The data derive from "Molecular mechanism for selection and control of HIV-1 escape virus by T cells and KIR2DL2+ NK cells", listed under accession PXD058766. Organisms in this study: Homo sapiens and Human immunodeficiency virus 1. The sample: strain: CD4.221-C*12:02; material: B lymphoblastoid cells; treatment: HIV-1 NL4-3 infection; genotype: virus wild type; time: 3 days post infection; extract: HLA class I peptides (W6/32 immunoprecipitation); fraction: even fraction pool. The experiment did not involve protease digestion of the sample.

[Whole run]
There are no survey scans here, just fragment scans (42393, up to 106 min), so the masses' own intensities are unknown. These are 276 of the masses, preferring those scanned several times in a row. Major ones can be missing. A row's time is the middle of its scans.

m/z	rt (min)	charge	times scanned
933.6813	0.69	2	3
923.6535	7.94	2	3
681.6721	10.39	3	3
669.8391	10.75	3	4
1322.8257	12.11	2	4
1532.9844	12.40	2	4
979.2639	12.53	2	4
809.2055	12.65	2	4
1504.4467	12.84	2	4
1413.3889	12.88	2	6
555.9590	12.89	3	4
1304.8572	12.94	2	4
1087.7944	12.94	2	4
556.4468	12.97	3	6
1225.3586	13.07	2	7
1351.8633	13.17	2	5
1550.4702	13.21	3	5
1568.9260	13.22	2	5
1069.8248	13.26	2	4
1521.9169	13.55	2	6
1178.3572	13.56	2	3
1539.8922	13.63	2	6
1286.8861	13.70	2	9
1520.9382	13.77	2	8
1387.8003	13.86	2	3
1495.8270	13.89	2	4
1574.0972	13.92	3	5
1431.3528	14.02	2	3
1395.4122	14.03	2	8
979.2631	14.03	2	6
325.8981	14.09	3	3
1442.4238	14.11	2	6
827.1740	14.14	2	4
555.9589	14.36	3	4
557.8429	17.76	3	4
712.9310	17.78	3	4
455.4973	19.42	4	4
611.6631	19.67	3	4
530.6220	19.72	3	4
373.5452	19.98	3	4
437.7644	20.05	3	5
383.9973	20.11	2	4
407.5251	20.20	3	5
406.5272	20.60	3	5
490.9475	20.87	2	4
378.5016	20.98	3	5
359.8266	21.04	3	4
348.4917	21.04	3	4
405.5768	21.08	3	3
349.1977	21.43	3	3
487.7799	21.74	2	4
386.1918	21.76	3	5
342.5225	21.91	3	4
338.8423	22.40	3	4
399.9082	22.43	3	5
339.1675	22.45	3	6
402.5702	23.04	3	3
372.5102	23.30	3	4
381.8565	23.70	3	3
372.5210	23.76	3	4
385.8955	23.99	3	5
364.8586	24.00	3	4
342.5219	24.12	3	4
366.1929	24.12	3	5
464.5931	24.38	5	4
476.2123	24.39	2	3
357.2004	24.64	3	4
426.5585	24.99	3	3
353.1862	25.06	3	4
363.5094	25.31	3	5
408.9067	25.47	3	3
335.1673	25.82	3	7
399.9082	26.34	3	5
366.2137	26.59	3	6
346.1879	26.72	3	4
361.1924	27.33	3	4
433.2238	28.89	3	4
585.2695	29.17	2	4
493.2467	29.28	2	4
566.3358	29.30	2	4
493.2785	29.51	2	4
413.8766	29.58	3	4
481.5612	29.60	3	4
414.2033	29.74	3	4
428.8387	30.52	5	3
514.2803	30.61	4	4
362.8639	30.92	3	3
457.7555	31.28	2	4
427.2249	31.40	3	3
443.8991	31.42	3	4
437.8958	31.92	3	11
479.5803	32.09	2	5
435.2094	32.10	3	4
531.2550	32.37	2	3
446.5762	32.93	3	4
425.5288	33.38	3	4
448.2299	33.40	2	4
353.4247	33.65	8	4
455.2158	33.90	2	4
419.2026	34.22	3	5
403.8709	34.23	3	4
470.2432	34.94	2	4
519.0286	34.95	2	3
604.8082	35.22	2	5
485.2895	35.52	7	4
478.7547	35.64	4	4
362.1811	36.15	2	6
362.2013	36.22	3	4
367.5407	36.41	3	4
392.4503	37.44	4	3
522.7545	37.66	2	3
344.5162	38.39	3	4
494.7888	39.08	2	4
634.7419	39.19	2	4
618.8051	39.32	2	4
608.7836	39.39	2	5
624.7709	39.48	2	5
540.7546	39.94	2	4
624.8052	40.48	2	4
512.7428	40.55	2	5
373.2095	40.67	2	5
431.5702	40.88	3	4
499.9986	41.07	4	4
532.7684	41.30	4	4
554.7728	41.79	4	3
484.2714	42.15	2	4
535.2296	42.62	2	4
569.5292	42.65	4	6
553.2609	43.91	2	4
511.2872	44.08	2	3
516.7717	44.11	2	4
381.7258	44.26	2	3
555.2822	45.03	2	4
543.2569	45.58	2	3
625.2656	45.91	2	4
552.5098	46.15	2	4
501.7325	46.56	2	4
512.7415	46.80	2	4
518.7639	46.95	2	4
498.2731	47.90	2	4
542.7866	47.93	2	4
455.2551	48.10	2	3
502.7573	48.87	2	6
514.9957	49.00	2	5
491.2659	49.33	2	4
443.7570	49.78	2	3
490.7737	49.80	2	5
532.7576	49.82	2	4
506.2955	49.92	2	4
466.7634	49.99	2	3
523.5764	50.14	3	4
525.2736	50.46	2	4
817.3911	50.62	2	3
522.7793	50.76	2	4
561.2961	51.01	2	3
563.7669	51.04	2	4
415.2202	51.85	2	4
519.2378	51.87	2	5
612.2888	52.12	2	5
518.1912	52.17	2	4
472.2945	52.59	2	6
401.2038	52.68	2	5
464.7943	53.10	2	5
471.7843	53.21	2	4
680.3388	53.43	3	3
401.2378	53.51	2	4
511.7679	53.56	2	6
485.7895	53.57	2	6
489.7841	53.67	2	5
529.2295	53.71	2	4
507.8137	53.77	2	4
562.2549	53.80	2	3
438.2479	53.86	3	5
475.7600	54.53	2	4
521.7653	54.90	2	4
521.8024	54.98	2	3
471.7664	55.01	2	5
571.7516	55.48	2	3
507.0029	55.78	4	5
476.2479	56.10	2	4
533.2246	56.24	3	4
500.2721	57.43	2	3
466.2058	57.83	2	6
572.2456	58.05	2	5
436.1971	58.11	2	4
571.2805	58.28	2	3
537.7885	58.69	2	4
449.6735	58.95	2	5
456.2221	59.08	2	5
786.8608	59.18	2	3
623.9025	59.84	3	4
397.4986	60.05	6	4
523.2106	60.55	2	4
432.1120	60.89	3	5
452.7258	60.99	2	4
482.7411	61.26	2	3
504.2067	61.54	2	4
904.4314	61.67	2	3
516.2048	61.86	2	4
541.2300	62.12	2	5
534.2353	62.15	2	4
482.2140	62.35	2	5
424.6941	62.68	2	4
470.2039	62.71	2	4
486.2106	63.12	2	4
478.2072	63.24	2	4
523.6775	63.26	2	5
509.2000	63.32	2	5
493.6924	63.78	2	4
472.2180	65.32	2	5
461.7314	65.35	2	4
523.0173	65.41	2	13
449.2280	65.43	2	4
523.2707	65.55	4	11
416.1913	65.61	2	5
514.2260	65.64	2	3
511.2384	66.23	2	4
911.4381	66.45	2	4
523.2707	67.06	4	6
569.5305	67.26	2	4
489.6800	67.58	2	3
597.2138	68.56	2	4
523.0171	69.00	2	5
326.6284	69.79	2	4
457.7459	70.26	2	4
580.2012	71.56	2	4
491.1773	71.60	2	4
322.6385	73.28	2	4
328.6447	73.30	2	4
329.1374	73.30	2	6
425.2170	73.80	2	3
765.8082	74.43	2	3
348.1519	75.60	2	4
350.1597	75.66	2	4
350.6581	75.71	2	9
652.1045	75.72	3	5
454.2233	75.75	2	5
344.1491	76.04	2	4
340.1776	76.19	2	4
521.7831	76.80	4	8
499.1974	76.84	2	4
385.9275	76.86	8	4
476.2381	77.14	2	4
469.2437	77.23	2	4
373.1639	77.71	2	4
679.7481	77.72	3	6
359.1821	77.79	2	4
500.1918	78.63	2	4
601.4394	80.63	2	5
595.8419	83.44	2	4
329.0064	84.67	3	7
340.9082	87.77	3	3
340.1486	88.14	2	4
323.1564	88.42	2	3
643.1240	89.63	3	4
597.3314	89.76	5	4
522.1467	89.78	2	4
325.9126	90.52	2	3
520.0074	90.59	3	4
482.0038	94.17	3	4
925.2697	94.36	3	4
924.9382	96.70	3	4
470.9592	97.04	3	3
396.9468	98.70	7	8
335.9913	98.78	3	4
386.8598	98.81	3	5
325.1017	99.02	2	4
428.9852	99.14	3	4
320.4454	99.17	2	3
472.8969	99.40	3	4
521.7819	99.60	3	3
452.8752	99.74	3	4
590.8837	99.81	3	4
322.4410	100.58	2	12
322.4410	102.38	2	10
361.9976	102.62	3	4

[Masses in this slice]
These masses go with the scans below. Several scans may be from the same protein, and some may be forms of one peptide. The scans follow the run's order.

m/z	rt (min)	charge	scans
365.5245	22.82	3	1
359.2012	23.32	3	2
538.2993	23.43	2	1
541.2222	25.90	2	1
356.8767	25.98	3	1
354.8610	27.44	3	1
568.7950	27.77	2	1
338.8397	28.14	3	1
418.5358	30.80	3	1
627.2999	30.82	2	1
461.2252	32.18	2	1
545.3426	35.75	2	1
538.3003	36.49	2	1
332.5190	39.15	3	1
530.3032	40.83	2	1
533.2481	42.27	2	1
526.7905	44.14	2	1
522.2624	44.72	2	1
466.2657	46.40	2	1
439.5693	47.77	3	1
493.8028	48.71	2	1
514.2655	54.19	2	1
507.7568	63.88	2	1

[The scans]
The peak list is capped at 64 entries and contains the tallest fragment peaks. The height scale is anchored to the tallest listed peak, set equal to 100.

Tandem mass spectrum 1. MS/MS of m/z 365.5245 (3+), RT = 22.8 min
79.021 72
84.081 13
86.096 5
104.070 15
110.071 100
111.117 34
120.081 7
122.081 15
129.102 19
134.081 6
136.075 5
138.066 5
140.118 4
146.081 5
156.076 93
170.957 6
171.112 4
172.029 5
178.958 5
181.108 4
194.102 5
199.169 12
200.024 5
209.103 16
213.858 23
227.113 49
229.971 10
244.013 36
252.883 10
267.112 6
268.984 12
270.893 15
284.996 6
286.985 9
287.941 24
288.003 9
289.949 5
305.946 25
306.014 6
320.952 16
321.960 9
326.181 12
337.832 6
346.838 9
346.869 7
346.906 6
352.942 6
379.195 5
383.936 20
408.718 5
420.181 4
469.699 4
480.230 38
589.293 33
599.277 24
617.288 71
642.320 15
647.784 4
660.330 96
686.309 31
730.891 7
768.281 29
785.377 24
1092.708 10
Proposed peptide: HARHSARPY
Conf.: 50%
Lower-ranked matches: something unlisted (50%)
Annotation: b2 209.10; b5 589.29; b6 660.33; b7²⁺ 408.72; b6-H2O 642.32; a2 181.11; imm(H) 110.07; imm(Y) 136.08

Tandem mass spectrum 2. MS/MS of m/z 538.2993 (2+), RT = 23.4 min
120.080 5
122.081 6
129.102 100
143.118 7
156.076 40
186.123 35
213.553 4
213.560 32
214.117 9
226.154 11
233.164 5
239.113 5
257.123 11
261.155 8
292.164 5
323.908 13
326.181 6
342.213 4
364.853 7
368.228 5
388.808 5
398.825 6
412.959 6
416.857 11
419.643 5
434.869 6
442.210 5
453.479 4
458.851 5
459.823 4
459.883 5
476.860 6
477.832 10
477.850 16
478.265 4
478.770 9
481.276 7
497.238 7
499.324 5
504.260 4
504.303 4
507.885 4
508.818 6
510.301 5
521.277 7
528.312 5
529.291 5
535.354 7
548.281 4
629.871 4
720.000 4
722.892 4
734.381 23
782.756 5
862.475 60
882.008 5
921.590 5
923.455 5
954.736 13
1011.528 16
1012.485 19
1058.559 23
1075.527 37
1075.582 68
Proposed peptide: NVKSVYKTH
Conf.: 99%
Annotation: y1 156.08; y2 257.12; y4 548.28; y6 734.38; y7 862.48; y8²⁺ 481.28; b2 214.12; b3 342.21; b5 528.31; y2-H2O 239.11; b5-H2O 510.30; a2 186.12; parent-H2O²⁺ 529.29; parent 1075.58; int. KSVY 478.27

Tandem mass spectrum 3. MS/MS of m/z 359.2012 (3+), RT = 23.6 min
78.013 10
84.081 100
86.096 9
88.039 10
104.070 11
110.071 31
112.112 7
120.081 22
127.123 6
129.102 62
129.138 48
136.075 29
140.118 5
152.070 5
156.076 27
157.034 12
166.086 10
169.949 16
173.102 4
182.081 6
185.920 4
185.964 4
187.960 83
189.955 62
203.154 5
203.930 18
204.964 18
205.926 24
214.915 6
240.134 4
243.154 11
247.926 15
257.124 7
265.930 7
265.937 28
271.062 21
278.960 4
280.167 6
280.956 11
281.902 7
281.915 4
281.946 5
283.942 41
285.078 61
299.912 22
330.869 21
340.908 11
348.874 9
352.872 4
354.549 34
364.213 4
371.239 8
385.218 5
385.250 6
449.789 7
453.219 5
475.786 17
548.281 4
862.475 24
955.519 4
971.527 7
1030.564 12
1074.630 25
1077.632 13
Same neutral mass as scan 2, in a different charge state and at about the same time. Shared peaks include that scan's y1, y2, y4 and y7.
Proposed peptide: NVKSVYKTH
Conf.: 90%
Annotation: y1 156.08; y2 257.12; y3 385.22; y4 548.28; y7 862.48; imm(K-NH3) 84.08; imm(H) 110.07; imm(Y) 136.08

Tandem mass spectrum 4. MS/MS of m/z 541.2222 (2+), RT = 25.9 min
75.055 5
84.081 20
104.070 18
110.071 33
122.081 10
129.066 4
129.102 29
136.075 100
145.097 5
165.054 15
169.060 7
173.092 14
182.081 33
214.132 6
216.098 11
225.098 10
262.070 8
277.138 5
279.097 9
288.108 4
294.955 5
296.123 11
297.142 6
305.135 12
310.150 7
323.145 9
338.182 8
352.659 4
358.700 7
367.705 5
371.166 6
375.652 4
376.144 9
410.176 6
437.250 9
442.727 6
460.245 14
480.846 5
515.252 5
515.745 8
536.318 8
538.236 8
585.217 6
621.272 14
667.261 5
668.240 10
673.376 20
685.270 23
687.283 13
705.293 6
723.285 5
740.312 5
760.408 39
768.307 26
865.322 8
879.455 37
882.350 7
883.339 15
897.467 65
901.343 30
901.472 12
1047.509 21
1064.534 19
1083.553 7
Proposed peptide: TAHNNM[Oxidation]TNY
Conf.: 99%
Annotation: y1 182.08; y2 296.12; b2 173.09; b3 310.15; b5 538.24; b6 685.27; y2-NH3 279.10; b6-CH4SO 621.27; b6-H2O 667.26; b6-NH3 668.24; b7-H2O 768.31; b8-H2O 882.35; b8-NH3 883.34; a2 145.10; int. AHN 323.15; imm(H) 110.07; imm(Y) 136.08

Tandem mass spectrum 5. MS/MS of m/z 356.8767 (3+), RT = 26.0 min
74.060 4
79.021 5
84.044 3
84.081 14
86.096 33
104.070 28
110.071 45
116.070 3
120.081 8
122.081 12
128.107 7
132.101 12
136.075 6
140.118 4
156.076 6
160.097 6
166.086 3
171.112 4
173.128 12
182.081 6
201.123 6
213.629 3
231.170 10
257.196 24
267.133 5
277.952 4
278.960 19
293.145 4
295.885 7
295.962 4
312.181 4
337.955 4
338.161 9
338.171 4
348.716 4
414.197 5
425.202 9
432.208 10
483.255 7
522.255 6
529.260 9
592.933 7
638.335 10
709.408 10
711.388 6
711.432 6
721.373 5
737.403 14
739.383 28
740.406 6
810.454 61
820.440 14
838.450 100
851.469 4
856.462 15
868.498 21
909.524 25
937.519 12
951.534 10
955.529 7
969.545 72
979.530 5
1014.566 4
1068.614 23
Proposed peptide: VTKERSHVL
Conf.: 99%
Annotation: y1 132.10; y2 231.17; y6 740.41; y7 868.50; y8 969.55; b2 201.12; b7 838.45; b8 937.52; y7-NH3 851.47; y8-H2O 951.53; b7-H2O 820.44; a2 173.13; a7 810.45; a8 909.52; parent 1068.61; imm(T) 74.06; imm(E-H2O) 84.04; imm(K-NH3) 84.08; imm(L/I) 86.10; imm(H) 110.07

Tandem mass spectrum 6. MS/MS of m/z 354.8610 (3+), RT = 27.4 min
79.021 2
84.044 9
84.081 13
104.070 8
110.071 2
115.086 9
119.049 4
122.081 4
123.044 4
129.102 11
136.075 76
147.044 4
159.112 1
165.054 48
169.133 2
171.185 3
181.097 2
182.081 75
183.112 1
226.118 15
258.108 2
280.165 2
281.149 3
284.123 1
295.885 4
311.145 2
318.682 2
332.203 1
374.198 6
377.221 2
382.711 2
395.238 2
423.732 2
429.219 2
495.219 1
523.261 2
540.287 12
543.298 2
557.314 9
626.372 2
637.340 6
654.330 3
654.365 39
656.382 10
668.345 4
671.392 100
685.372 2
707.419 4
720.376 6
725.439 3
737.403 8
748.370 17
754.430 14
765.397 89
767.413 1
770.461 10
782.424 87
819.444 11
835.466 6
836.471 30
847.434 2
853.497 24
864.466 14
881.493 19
Proposed peptide: KARSNPQVY
Conf.: 99%
Annotation: y1 182.08; y2 281.15; b5 557.31; b6 654.37; b7 782.42; b8 881.49; b2-NH3 183.11; b5-NH3 540.29; b6-NH3 637.34; b6-H2O²⁺ 318.68; b7-NH3 765.40; b7-H2O²⁺ 382.71; b8-NH3 864.47; a6 626.37; a7 754.43; a8 853.50; int. PQ 226.12; int. ARSN 429.22; imm(Q-NH3) 84.04; imm(K-NH3) 84.08; imm(Y) 136.08

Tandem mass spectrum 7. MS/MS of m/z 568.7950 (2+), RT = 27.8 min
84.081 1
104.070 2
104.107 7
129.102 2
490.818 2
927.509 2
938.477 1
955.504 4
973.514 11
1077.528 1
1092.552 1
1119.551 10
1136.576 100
Proposed peptide: RAIRNTNEY
Conf.: 60%
Lower-ranked matches: something unlisted (40%)
Annotation: b8 955.50; b8-NH3 938.48; a8 927.51; parent 1136.58

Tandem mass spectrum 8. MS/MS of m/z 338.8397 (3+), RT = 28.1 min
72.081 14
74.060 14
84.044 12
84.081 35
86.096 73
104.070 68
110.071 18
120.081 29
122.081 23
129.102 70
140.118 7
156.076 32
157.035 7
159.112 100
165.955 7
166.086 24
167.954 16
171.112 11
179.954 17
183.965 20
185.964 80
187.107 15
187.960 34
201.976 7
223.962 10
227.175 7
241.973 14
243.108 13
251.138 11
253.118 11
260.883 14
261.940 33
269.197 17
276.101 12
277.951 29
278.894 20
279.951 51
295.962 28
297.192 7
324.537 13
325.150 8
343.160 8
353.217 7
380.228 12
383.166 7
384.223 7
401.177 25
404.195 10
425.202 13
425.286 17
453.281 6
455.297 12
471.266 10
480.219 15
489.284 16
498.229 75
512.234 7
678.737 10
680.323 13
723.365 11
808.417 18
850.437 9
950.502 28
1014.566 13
Proposed peptide: M[Oxidation]QKLPGTSH
Conf.: 99%
Annotation: y1 156.08; y2 243.11; y4 401.18; y5 498.23; b2 276.10; b3 404.20; y4-H2O 383.17; y5-H2O 480.22; y8-NH3 850.44; b4-CH4SO 453.28; int. PGTS 343.16; imm(T) 74.06; imm(Q-NH3) 84.04; imm(K-NH3) 84.08; imm(L/I) 86.10; imm(H) 110.07

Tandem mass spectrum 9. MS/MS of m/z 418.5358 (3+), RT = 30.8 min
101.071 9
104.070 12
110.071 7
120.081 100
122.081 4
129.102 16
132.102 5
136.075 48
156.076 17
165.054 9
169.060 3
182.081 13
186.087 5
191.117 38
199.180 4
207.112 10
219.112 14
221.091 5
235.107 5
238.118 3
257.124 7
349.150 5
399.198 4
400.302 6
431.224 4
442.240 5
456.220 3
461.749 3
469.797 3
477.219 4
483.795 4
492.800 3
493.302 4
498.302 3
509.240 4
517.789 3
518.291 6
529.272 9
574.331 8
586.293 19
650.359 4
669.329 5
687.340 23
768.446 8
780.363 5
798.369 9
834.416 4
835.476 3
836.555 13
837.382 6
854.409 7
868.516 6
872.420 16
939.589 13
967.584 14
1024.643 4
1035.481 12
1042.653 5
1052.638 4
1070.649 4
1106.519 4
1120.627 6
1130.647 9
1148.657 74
Proposed peptide: FAYGQTGSGKTH
Conf.: 99%
Annotation: y1 156.08; y2 257.12; y4 442.24; y5 529.27; y6 586.29; y7 687.34; y9 872.42; y10 1035.48; y11 1106.52; b2 219.11; y7-H2O 669.33; y8-NH3 798.37; y8-H2O²⁺ 399.20; y9-H2O 854.41; y10-H2O²⁺ 509.24; a2 191.12; int. GQ 186.09; int. AY-CO 207.11; int. YG 221.09; int. AY 235.11; int. YGQ 349.15; imm(Q) 101.07; imm(H) 110.07; imm(F) 120.08; imm(Y) 136.08

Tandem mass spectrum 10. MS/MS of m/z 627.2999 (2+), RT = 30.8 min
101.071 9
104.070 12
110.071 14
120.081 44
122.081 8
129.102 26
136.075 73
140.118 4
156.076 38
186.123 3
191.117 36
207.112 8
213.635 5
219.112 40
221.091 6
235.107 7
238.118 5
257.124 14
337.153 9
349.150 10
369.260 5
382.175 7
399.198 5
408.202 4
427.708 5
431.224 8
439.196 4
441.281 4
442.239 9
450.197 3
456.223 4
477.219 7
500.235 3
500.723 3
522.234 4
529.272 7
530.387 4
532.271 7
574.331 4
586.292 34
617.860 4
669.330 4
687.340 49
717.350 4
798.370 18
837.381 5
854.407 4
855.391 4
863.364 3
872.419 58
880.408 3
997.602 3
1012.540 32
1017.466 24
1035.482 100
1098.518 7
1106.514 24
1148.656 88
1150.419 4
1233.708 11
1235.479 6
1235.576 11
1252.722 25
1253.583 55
The same neutral mass as scan 9, in a different charge state and at about the same time. Recurring here: that scan's y2, y4, y5, y6, y7, y9, y10 and y11.
Proposed peptide: FAYGQTGSGKTH
Conf.: 99%
Annotation: y1 156.08; y2 257.12; y4 442.24; y5 529.27; y6 586.29; y7 687.34; y8²⁺ 408.20; y9 872.42; y10 1035.48; y11 1106.51; b2 219.11; b3 382.18; b4 439.20; b11 1098.52; y7-H2O 669.33; y8-NH3 798.37; y8-H2O²⁺ 399.20; y9-H2O 854.41; y9-NH3 855.39; y9-H2O²⁺ 427.71; y10-H2O 1017.47; a2 191.12; parent 1253.58; int. GK 186.12; int. AY-CO 207.11; int. YG 221.09; int. AY 235.11; int. YGQ 349.15; int. YGQT 450.20; imm(Q) 101.07; imm(H) 110.07; imm(F) 120.08; imm(Y) 136.08

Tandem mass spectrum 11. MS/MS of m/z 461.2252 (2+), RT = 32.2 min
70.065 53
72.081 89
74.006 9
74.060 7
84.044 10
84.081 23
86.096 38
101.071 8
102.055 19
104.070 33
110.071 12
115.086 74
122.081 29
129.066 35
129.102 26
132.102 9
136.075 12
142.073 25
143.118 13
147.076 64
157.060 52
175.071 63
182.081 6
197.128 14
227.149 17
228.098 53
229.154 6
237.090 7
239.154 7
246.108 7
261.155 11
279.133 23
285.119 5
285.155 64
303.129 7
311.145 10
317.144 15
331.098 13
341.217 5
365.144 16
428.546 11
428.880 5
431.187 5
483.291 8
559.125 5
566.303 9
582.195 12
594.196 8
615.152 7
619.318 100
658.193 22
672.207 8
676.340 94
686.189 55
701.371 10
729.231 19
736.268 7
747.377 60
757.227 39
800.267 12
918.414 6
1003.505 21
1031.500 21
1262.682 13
Proposed peptide: SSAGPRSPY
Conf.: 99%
Annotation: y1 182.08; y2 279.13; y5 619.32; y6 676.34; y7 747.38; b2 175.07; b3 246.11; b4 303.13; b2-H2O 157.06; b3-H2O 228.10; b4-H2O 285.12; a2 147.08; imm(P) 70.07; imm(Y) 136.08

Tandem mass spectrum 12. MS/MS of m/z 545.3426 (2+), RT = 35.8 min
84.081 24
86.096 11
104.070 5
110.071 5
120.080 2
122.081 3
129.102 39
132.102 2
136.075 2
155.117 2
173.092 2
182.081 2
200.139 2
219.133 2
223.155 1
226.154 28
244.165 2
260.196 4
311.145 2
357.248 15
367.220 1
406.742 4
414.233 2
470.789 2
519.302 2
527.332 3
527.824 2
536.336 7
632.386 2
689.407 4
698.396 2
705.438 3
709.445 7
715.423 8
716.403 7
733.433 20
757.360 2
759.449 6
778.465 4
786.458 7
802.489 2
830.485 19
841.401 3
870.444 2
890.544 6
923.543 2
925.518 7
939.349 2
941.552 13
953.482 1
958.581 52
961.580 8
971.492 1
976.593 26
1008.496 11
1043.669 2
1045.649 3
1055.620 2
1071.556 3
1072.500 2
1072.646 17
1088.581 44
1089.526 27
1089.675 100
Proposed peptide: KAYRLTPKL
Conf.: 99%
Annotation: y1 132.10; y2 260.20; y3 357.25; y7 890.54; y8 961.58; b2 200.14; b4 519.30; b5 632.39; b6 733.43; b6²⁺ 367.22; b7 830.49; b8 958.58; b6-H2O 715.42; b6-NH3 716.40; b7-H2O²⁺ 406.74; b8-NH3 941.55; b8-H2O²⁺ 470.79; a6 705.44; a7 802.49; parent-H2O²⁺ 536.34; parent 1089.68; imm(K-NH3) 84.08; imm(L/I) 86.10; imm(Y) 136.08

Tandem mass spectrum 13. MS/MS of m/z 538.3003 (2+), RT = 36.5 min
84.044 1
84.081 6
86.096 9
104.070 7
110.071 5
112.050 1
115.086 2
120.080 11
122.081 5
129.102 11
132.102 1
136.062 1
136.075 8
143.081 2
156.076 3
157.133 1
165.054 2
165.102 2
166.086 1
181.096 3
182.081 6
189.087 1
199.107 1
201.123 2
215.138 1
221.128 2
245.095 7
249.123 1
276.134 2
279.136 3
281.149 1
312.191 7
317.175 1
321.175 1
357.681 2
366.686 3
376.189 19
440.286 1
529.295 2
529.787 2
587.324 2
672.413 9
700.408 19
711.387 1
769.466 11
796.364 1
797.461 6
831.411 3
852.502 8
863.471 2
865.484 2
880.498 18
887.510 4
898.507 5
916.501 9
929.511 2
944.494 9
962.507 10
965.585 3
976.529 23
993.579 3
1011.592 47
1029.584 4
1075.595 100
Proposed peptide: STKRNIPM[Oxidation]L
Conf.: 99%
Annotation: y1 132.10; y2 279.14; y3 376.19; y7 887.51; b2 189.09; b5 587.32; b6 700.41; b7 797.46; b8 944.49; y2-CH4SO 215.14; y3-CH4SO 312.19; b8-CH4SO 880.50; a6 672.41; a7 769.47; a8 916.50; parent-H2O²⁺ 529.30; parent-NH3²⁺ 529.79; parent 1075.60; imm(K-NH3) 84.08; imm(L/I) 86.10

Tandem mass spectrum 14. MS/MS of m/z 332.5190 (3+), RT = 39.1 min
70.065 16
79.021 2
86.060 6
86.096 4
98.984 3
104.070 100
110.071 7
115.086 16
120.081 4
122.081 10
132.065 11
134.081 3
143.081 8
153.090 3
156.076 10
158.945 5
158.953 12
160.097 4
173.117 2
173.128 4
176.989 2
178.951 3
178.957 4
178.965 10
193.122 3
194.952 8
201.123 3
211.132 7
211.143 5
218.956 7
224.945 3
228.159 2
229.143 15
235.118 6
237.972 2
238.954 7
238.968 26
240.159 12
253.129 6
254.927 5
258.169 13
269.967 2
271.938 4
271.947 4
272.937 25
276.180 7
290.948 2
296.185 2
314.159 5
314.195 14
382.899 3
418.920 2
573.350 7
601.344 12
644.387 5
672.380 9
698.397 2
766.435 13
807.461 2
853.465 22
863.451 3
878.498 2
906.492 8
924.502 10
Proposed peptide: AASPRIFPH
Conf.: 99%
Annotation: y1 156.08; y2 253.13; y6 766.44; y7 853.47; y8 924.50; b2 143.08; y2-H2O 235.12; y8-H2O 906.49; a2 115.09; imm(P) 70.07; imm(L/I) 86.10; imm(H) 110.07; imm(F) 120.08

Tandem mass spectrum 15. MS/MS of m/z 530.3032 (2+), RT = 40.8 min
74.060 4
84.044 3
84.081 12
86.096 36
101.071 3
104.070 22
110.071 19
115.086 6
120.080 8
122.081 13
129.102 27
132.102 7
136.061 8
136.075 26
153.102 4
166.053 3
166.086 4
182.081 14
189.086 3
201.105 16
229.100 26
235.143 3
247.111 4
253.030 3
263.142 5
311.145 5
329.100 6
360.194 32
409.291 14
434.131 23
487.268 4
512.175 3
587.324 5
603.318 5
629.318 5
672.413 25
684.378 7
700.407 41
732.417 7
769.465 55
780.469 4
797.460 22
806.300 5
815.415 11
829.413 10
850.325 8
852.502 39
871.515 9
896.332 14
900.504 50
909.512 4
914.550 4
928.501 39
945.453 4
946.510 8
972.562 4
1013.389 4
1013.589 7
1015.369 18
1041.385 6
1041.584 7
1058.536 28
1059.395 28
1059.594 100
Relative to scan 13, the neutral mass is about 15.99 Da lighter. The peaks in common include that scan's b2, b5, b6, b7 and y1. Moved by the same mass: that scan's b8 to 928.50, y2 to 263.14, y3 to 360.19, y7 to 871.52.
Proposed peptide: STKRNIPML
Conf.: 99%
Annotation: y1 132.10; y2 263.14; y3 360.19; y7 871.52; y8 972.56; b2 189.09; b5 587.32; b6 700.41; b7 797.46; b8 928.50; a6 672.41; a7 769.47; a8 900.50; parent 1059.59; imm(T) 74.06; imm(K-NH3) 84.08; imm(L/I) 86.10

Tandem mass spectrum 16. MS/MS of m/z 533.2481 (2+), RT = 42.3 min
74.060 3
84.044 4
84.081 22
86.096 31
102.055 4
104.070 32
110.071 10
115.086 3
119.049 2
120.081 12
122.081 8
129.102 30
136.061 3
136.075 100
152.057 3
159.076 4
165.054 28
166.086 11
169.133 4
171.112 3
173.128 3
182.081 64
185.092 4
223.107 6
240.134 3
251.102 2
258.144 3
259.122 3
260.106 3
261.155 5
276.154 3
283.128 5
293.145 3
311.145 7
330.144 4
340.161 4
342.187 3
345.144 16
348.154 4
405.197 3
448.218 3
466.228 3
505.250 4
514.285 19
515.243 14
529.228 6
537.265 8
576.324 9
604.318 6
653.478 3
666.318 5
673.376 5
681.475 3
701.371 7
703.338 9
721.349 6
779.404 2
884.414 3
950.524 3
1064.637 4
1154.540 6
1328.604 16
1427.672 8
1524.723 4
Proposed peptide: SSKYAPSYY
Conf.: 99%
Annotation: y1 182.08; y2 345.14; y4 529.23; b4 466.23; b5 537.27; b7 721.35; b8 884.41; b4-H2O 448.22; b7-H2O 703.34; int. PSY-H2O 330.14; int. PSY 348.15; imm(K-NH3) 84.08; imm(Y) 136.08

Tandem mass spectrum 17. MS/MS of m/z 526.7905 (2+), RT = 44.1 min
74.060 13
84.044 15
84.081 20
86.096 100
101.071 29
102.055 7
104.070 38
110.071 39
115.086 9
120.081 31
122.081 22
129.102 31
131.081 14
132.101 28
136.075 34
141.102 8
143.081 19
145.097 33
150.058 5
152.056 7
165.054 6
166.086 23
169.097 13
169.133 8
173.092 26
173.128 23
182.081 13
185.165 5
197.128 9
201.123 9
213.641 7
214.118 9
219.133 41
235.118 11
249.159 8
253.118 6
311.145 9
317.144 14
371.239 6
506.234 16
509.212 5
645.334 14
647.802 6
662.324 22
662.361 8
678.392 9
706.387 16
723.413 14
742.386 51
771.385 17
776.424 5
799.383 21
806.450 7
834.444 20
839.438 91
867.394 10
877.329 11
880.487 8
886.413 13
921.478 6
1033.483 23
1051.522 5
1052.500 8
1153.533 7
Proposed peptide: TAIRTYQSI
Conf.: 98%
Annotation: y1 132.10; y2 219.13; y7 880.49; b2 173.09; b6 706.39; b7 834.44; b8 921.48; y2-H2O 201.12; a1 74.06; a2 145.10; a6 678.39; a7 806.45; int. IRT 371.24; imm(Q-NH3) 84.04; imm(L/I) 86.10; imm(Q) 101.07; imm(Y) 136.08

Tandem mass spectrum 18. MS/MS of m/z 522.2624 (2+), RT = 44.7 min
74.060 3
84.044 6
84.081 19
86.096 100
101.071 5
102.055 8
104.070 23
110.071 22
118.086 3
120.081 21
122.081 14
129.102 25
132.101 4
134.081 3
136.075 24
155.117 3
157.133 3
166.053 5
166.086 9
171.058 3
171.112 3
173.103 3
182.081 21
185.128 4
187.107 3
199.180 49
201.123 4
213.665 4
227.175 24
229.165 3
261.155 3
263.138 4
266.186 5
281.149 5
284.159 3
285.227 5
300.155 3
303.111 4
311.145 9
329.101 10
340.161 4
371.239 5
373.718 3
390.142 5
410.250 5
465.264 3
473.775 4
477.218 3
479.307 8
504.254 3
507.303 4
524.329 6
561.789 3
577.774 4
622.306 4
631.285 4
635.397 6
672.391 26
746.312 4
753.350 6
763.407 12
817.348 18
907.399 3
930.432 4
Proposed peptide: ILADIQSHM[Oxidation]
Conf.: 99%
Annotation: y1 166.05; y2 303.11; y3 390.14; y5 631.29; y6 746.31; y7 817.35; y8 930.43; b2 227.18; y1-CH4SO 102.06; y7-CH4SO 753.35; a2 199.18; int. LAD 300.16; imm(Q-NH3) 84.04; imm(L/I) 86.10; imm(Q) 101.07; imm(H) 110.07

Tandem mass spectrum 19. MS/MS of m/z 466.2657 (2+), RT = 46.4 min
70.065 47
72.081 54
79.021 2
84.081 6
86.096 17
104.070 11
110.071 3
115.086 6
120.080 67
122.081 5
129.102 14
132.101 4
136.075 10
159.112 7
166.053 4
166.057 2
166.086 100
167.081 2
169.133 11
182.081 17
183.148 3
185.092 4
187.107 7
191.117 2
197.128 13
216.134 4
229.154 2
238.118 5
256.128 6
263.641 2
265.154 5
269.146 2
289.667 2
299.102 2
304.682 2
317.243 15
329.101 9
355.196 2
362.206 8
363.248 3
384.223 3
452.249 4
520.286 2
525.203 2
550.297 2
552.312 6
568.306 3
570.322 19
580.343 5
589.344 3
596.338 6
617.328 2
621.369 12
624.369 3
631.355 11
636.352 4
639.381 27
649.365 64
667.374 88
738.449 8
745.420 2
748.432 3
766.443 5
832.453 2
Proposed peptide: VSKPSAPVF
Conf.: 99%
Annotation: y1 166.09; y2 265.15; y3 362.21; y6 617.33; y7 745.42; y8 832.45; b2 187.11; b6 570.32; b7 667.37; b8 766.44; b6-H2O 552.31; b7-H2O 649.37; b8-H2O 748.43; a2 159.11; a7 639.38; a8 738.45; int. PS-H2O 167.08; int. PV-CO 169.13; int. PS 185.09; int. PV 197.13; int. SK 216.13; int. PSA-H2O 238.12; int. PSA 256.13; int. SAPV 355.20; int. KPSA 384.22; int. PSAPV 452.25; imm(P) 70.07; imm(V) 72.08; imm(K-NH3) 84.08; imm(F) 120.08

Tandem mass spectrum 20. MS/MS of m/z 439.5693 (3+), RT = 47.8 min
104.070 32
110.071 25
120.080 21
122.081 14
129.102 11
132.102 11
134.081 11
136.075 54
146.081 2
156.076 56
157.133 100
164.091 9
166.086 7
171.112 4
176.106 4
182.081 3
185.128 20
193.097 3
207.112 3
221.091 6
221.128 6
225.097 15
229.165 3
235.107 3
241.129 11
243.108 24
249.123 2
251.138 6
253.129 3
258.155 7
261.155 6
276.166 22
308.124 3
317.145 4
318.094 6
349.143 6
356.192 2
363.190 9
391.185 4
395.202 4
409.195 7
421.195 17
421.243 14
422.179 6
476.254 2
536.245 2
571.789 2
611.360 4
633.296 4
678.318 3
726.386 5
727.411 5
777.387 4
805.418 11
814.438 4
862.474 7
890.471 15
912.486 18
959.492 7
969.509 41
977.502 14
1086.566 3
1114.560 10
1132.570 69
Proposed peptide: AIYGSVDRVISH
Conf.: 99%
Annotation: y1 156.08; y2 243.11; y3 356.19; y5 611.36; y6 726.39; y8 912.49; y9 969.51; y10 1132.57; b2 185.13; y2-H2O 225.10; y9-H2O²⁺ 476.25; y10-H2O 1114.56; a2 157.13; int. YG-CO 193.10; int. YG 221.09; int. YGS 308.12; imm(H) 110.07; imm(Y) 136.08

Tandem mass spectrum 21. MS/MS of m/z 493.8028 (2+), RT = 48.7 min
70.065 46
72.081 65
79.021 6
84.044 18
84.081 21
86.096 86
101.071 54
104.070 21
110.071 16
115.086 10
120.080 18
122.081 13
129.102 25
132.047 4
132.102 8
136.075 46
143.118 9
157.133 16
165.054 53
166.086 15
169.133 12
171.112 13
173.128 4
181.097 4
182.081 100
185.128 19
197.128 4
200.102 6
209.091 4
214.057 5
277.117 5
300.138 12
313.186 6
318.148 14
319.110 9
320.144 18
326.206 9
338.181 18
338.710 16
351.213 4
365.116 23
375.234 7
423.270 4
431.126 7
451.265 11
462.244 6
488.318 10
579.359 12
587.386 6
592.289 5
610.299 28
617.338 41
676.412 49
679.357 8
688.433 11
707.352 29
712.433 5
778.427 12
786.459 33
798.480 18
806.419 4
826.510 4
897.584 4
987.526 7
Proposed peptide: VAQTVIRSL
Conf.: 99%
Annotation: y1 132.10; y3 375.23; y4 488.32; y5 587.39; y6 688.43; b2 171.11; y7-H2O 798.48; a2 143.12; imm(V) 72.08; imm(Q-NH3) 84.04; imm(L/I) 86.10; imm(Q) 101.07

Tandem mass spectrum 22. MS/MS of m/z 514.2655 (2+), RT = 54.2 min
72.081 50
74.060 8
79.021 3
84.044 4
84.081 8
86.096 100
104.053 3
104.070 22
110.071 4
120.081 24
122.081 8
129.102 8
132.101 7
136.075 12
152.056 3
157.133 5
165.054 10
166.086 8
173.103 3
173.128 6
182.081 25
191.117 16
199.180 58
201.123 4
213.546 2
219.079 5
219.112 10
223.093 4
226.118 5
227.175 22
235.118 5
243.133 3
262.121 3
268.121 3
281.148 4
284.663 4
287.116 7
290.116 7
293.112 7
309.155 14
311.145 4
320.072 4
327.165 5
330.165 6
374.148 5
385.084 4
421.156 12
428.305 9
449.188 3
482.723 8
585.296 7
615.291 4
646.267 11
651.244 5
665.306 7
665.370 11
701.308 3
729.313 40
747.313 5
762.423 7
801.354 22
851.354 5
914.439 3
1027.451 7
Relative to scan 18, the neutral mass is about 15.99 Da lighter. The peaks in common include scan 18's b2. Moved by the same mass: scan 18's y2 to 287.12, y3 to 374.15, y5 to 615.29, y7 to 801.35, y8 to 914.44.
Proposed peptide: ILADIQSHM
Conf.: 98%
Annotation: y2 287.12; y3 374.15; y5 615.29; y7 801.35; y8 914.44; b2 227.18; a2 199.18; imm(Q-NH3) 84.04; imm(L/I) 86.10; imm(M) 104.05; imm(H) 110.07

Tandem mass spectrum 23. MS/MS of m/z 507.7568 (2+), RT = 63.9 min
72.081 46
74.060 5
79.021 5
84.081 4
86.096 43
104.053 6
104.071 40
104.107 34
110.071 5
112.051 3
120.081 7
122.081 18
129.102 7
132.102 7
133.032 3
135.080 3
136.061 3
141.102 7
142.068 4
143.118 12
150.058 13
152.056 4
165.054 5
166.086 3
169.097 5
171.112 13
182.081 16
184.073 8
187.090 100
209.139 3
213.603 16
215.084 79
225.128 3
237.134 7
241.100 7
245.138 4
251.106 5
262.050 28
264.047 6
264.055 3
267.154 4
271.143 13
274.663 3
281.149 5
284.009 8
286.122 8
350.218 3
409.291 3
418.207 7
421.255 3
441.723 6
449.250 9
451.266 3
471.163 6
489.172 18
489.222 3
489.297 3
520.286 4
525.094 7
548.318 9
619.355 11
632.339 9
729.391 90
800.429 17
Proposed peptide: no reliable match

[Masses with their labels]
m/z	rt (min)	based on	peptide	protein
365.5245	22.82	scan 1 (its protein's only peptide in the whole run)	HARHSARPY (only a guess)	C2CD6, if the peptide is right (rests on one peptide)
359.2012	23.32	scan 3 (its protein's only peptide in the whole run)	NVKSVYKTH	MCM4 (rests on one peptide)
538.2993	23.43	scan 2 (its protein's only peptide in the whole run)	NVKSVYKTH	MCM4 (rests on one peptide)
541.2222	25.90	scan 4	TAHNNM[Oxidation]TNY	DHX9
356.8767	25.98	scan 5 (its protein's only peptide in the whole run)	VTKERSHVL	NBEAL2 (rests on one peptide)
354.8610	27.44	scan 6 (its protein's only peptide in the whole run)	KARSNPQVY	PPIE (rests on one peptide)
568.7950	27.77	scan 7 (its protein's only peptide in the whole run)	RAIRNTNEY (uncertain)	SPRY2, if the peptide is right (rests on one peptide)
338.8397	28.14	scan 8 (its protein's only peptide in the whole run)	M[Oxidation]QKLPGTSH	SMCHD1 (rests on one peptide)
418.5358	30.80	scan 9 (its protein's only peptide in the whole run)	FAYGQTGSGKTH	KIF2A (or a close relative) (rests on one peptide)
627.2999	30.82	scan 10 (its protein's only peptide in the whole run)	FAYGQTGSGKTH	KIF2A (or a close relative) (rests on one peptide)
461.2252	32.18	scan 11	SSAGPRSPY	ATAD2
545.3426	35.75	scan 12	KAYRLTPKL	EIF3H
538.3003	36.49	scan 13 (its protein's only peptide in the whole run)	STKRNIPM[Oxidation]L	LSM3 (rests on one peptide)
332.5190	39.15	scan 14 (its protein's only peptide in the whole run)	AASPRIFPH	ZNF638 (rests on one peptide)
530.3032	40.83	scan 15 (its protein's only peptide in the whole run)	STKRNIPML	LSM3 (rests on one peptide)
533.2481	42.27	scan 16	SSKYAPSYY	ATAD2
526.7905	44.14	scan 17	TAIRTYQSI	EXOC4
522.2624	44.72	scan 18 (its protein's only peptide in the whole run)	ILADIQSHM[Oxidation]	TRIM44 (rests on one peptide)
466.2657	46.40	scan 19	VSKPSAPVF	VIRMA
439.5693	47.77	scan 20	AIYGSVDRVISH	VIRMA
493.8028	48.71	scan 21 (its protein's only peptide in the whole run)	VAQTVIRSL	MFSD11 (rests on one peptide)
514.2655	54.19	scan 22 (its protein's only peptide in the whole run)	ILADIQSHM	TRIM44 (rests on one peptide)
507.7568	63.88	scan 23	no label	-

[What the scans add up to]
- Scans 11 and 16: 2 peptides of ATPase family AAA domain-containing protein 2 (ATAD2, Q6PL18). These scans cover residues 336-344 and 1115-1123 of its 1390 residues.
- Scans 19 and 20: 2 peptides of Protein virilizer homolog (VIRMA, Q69YN4). These scans cover residues 76-84 and 123-134 of its 1812 residues.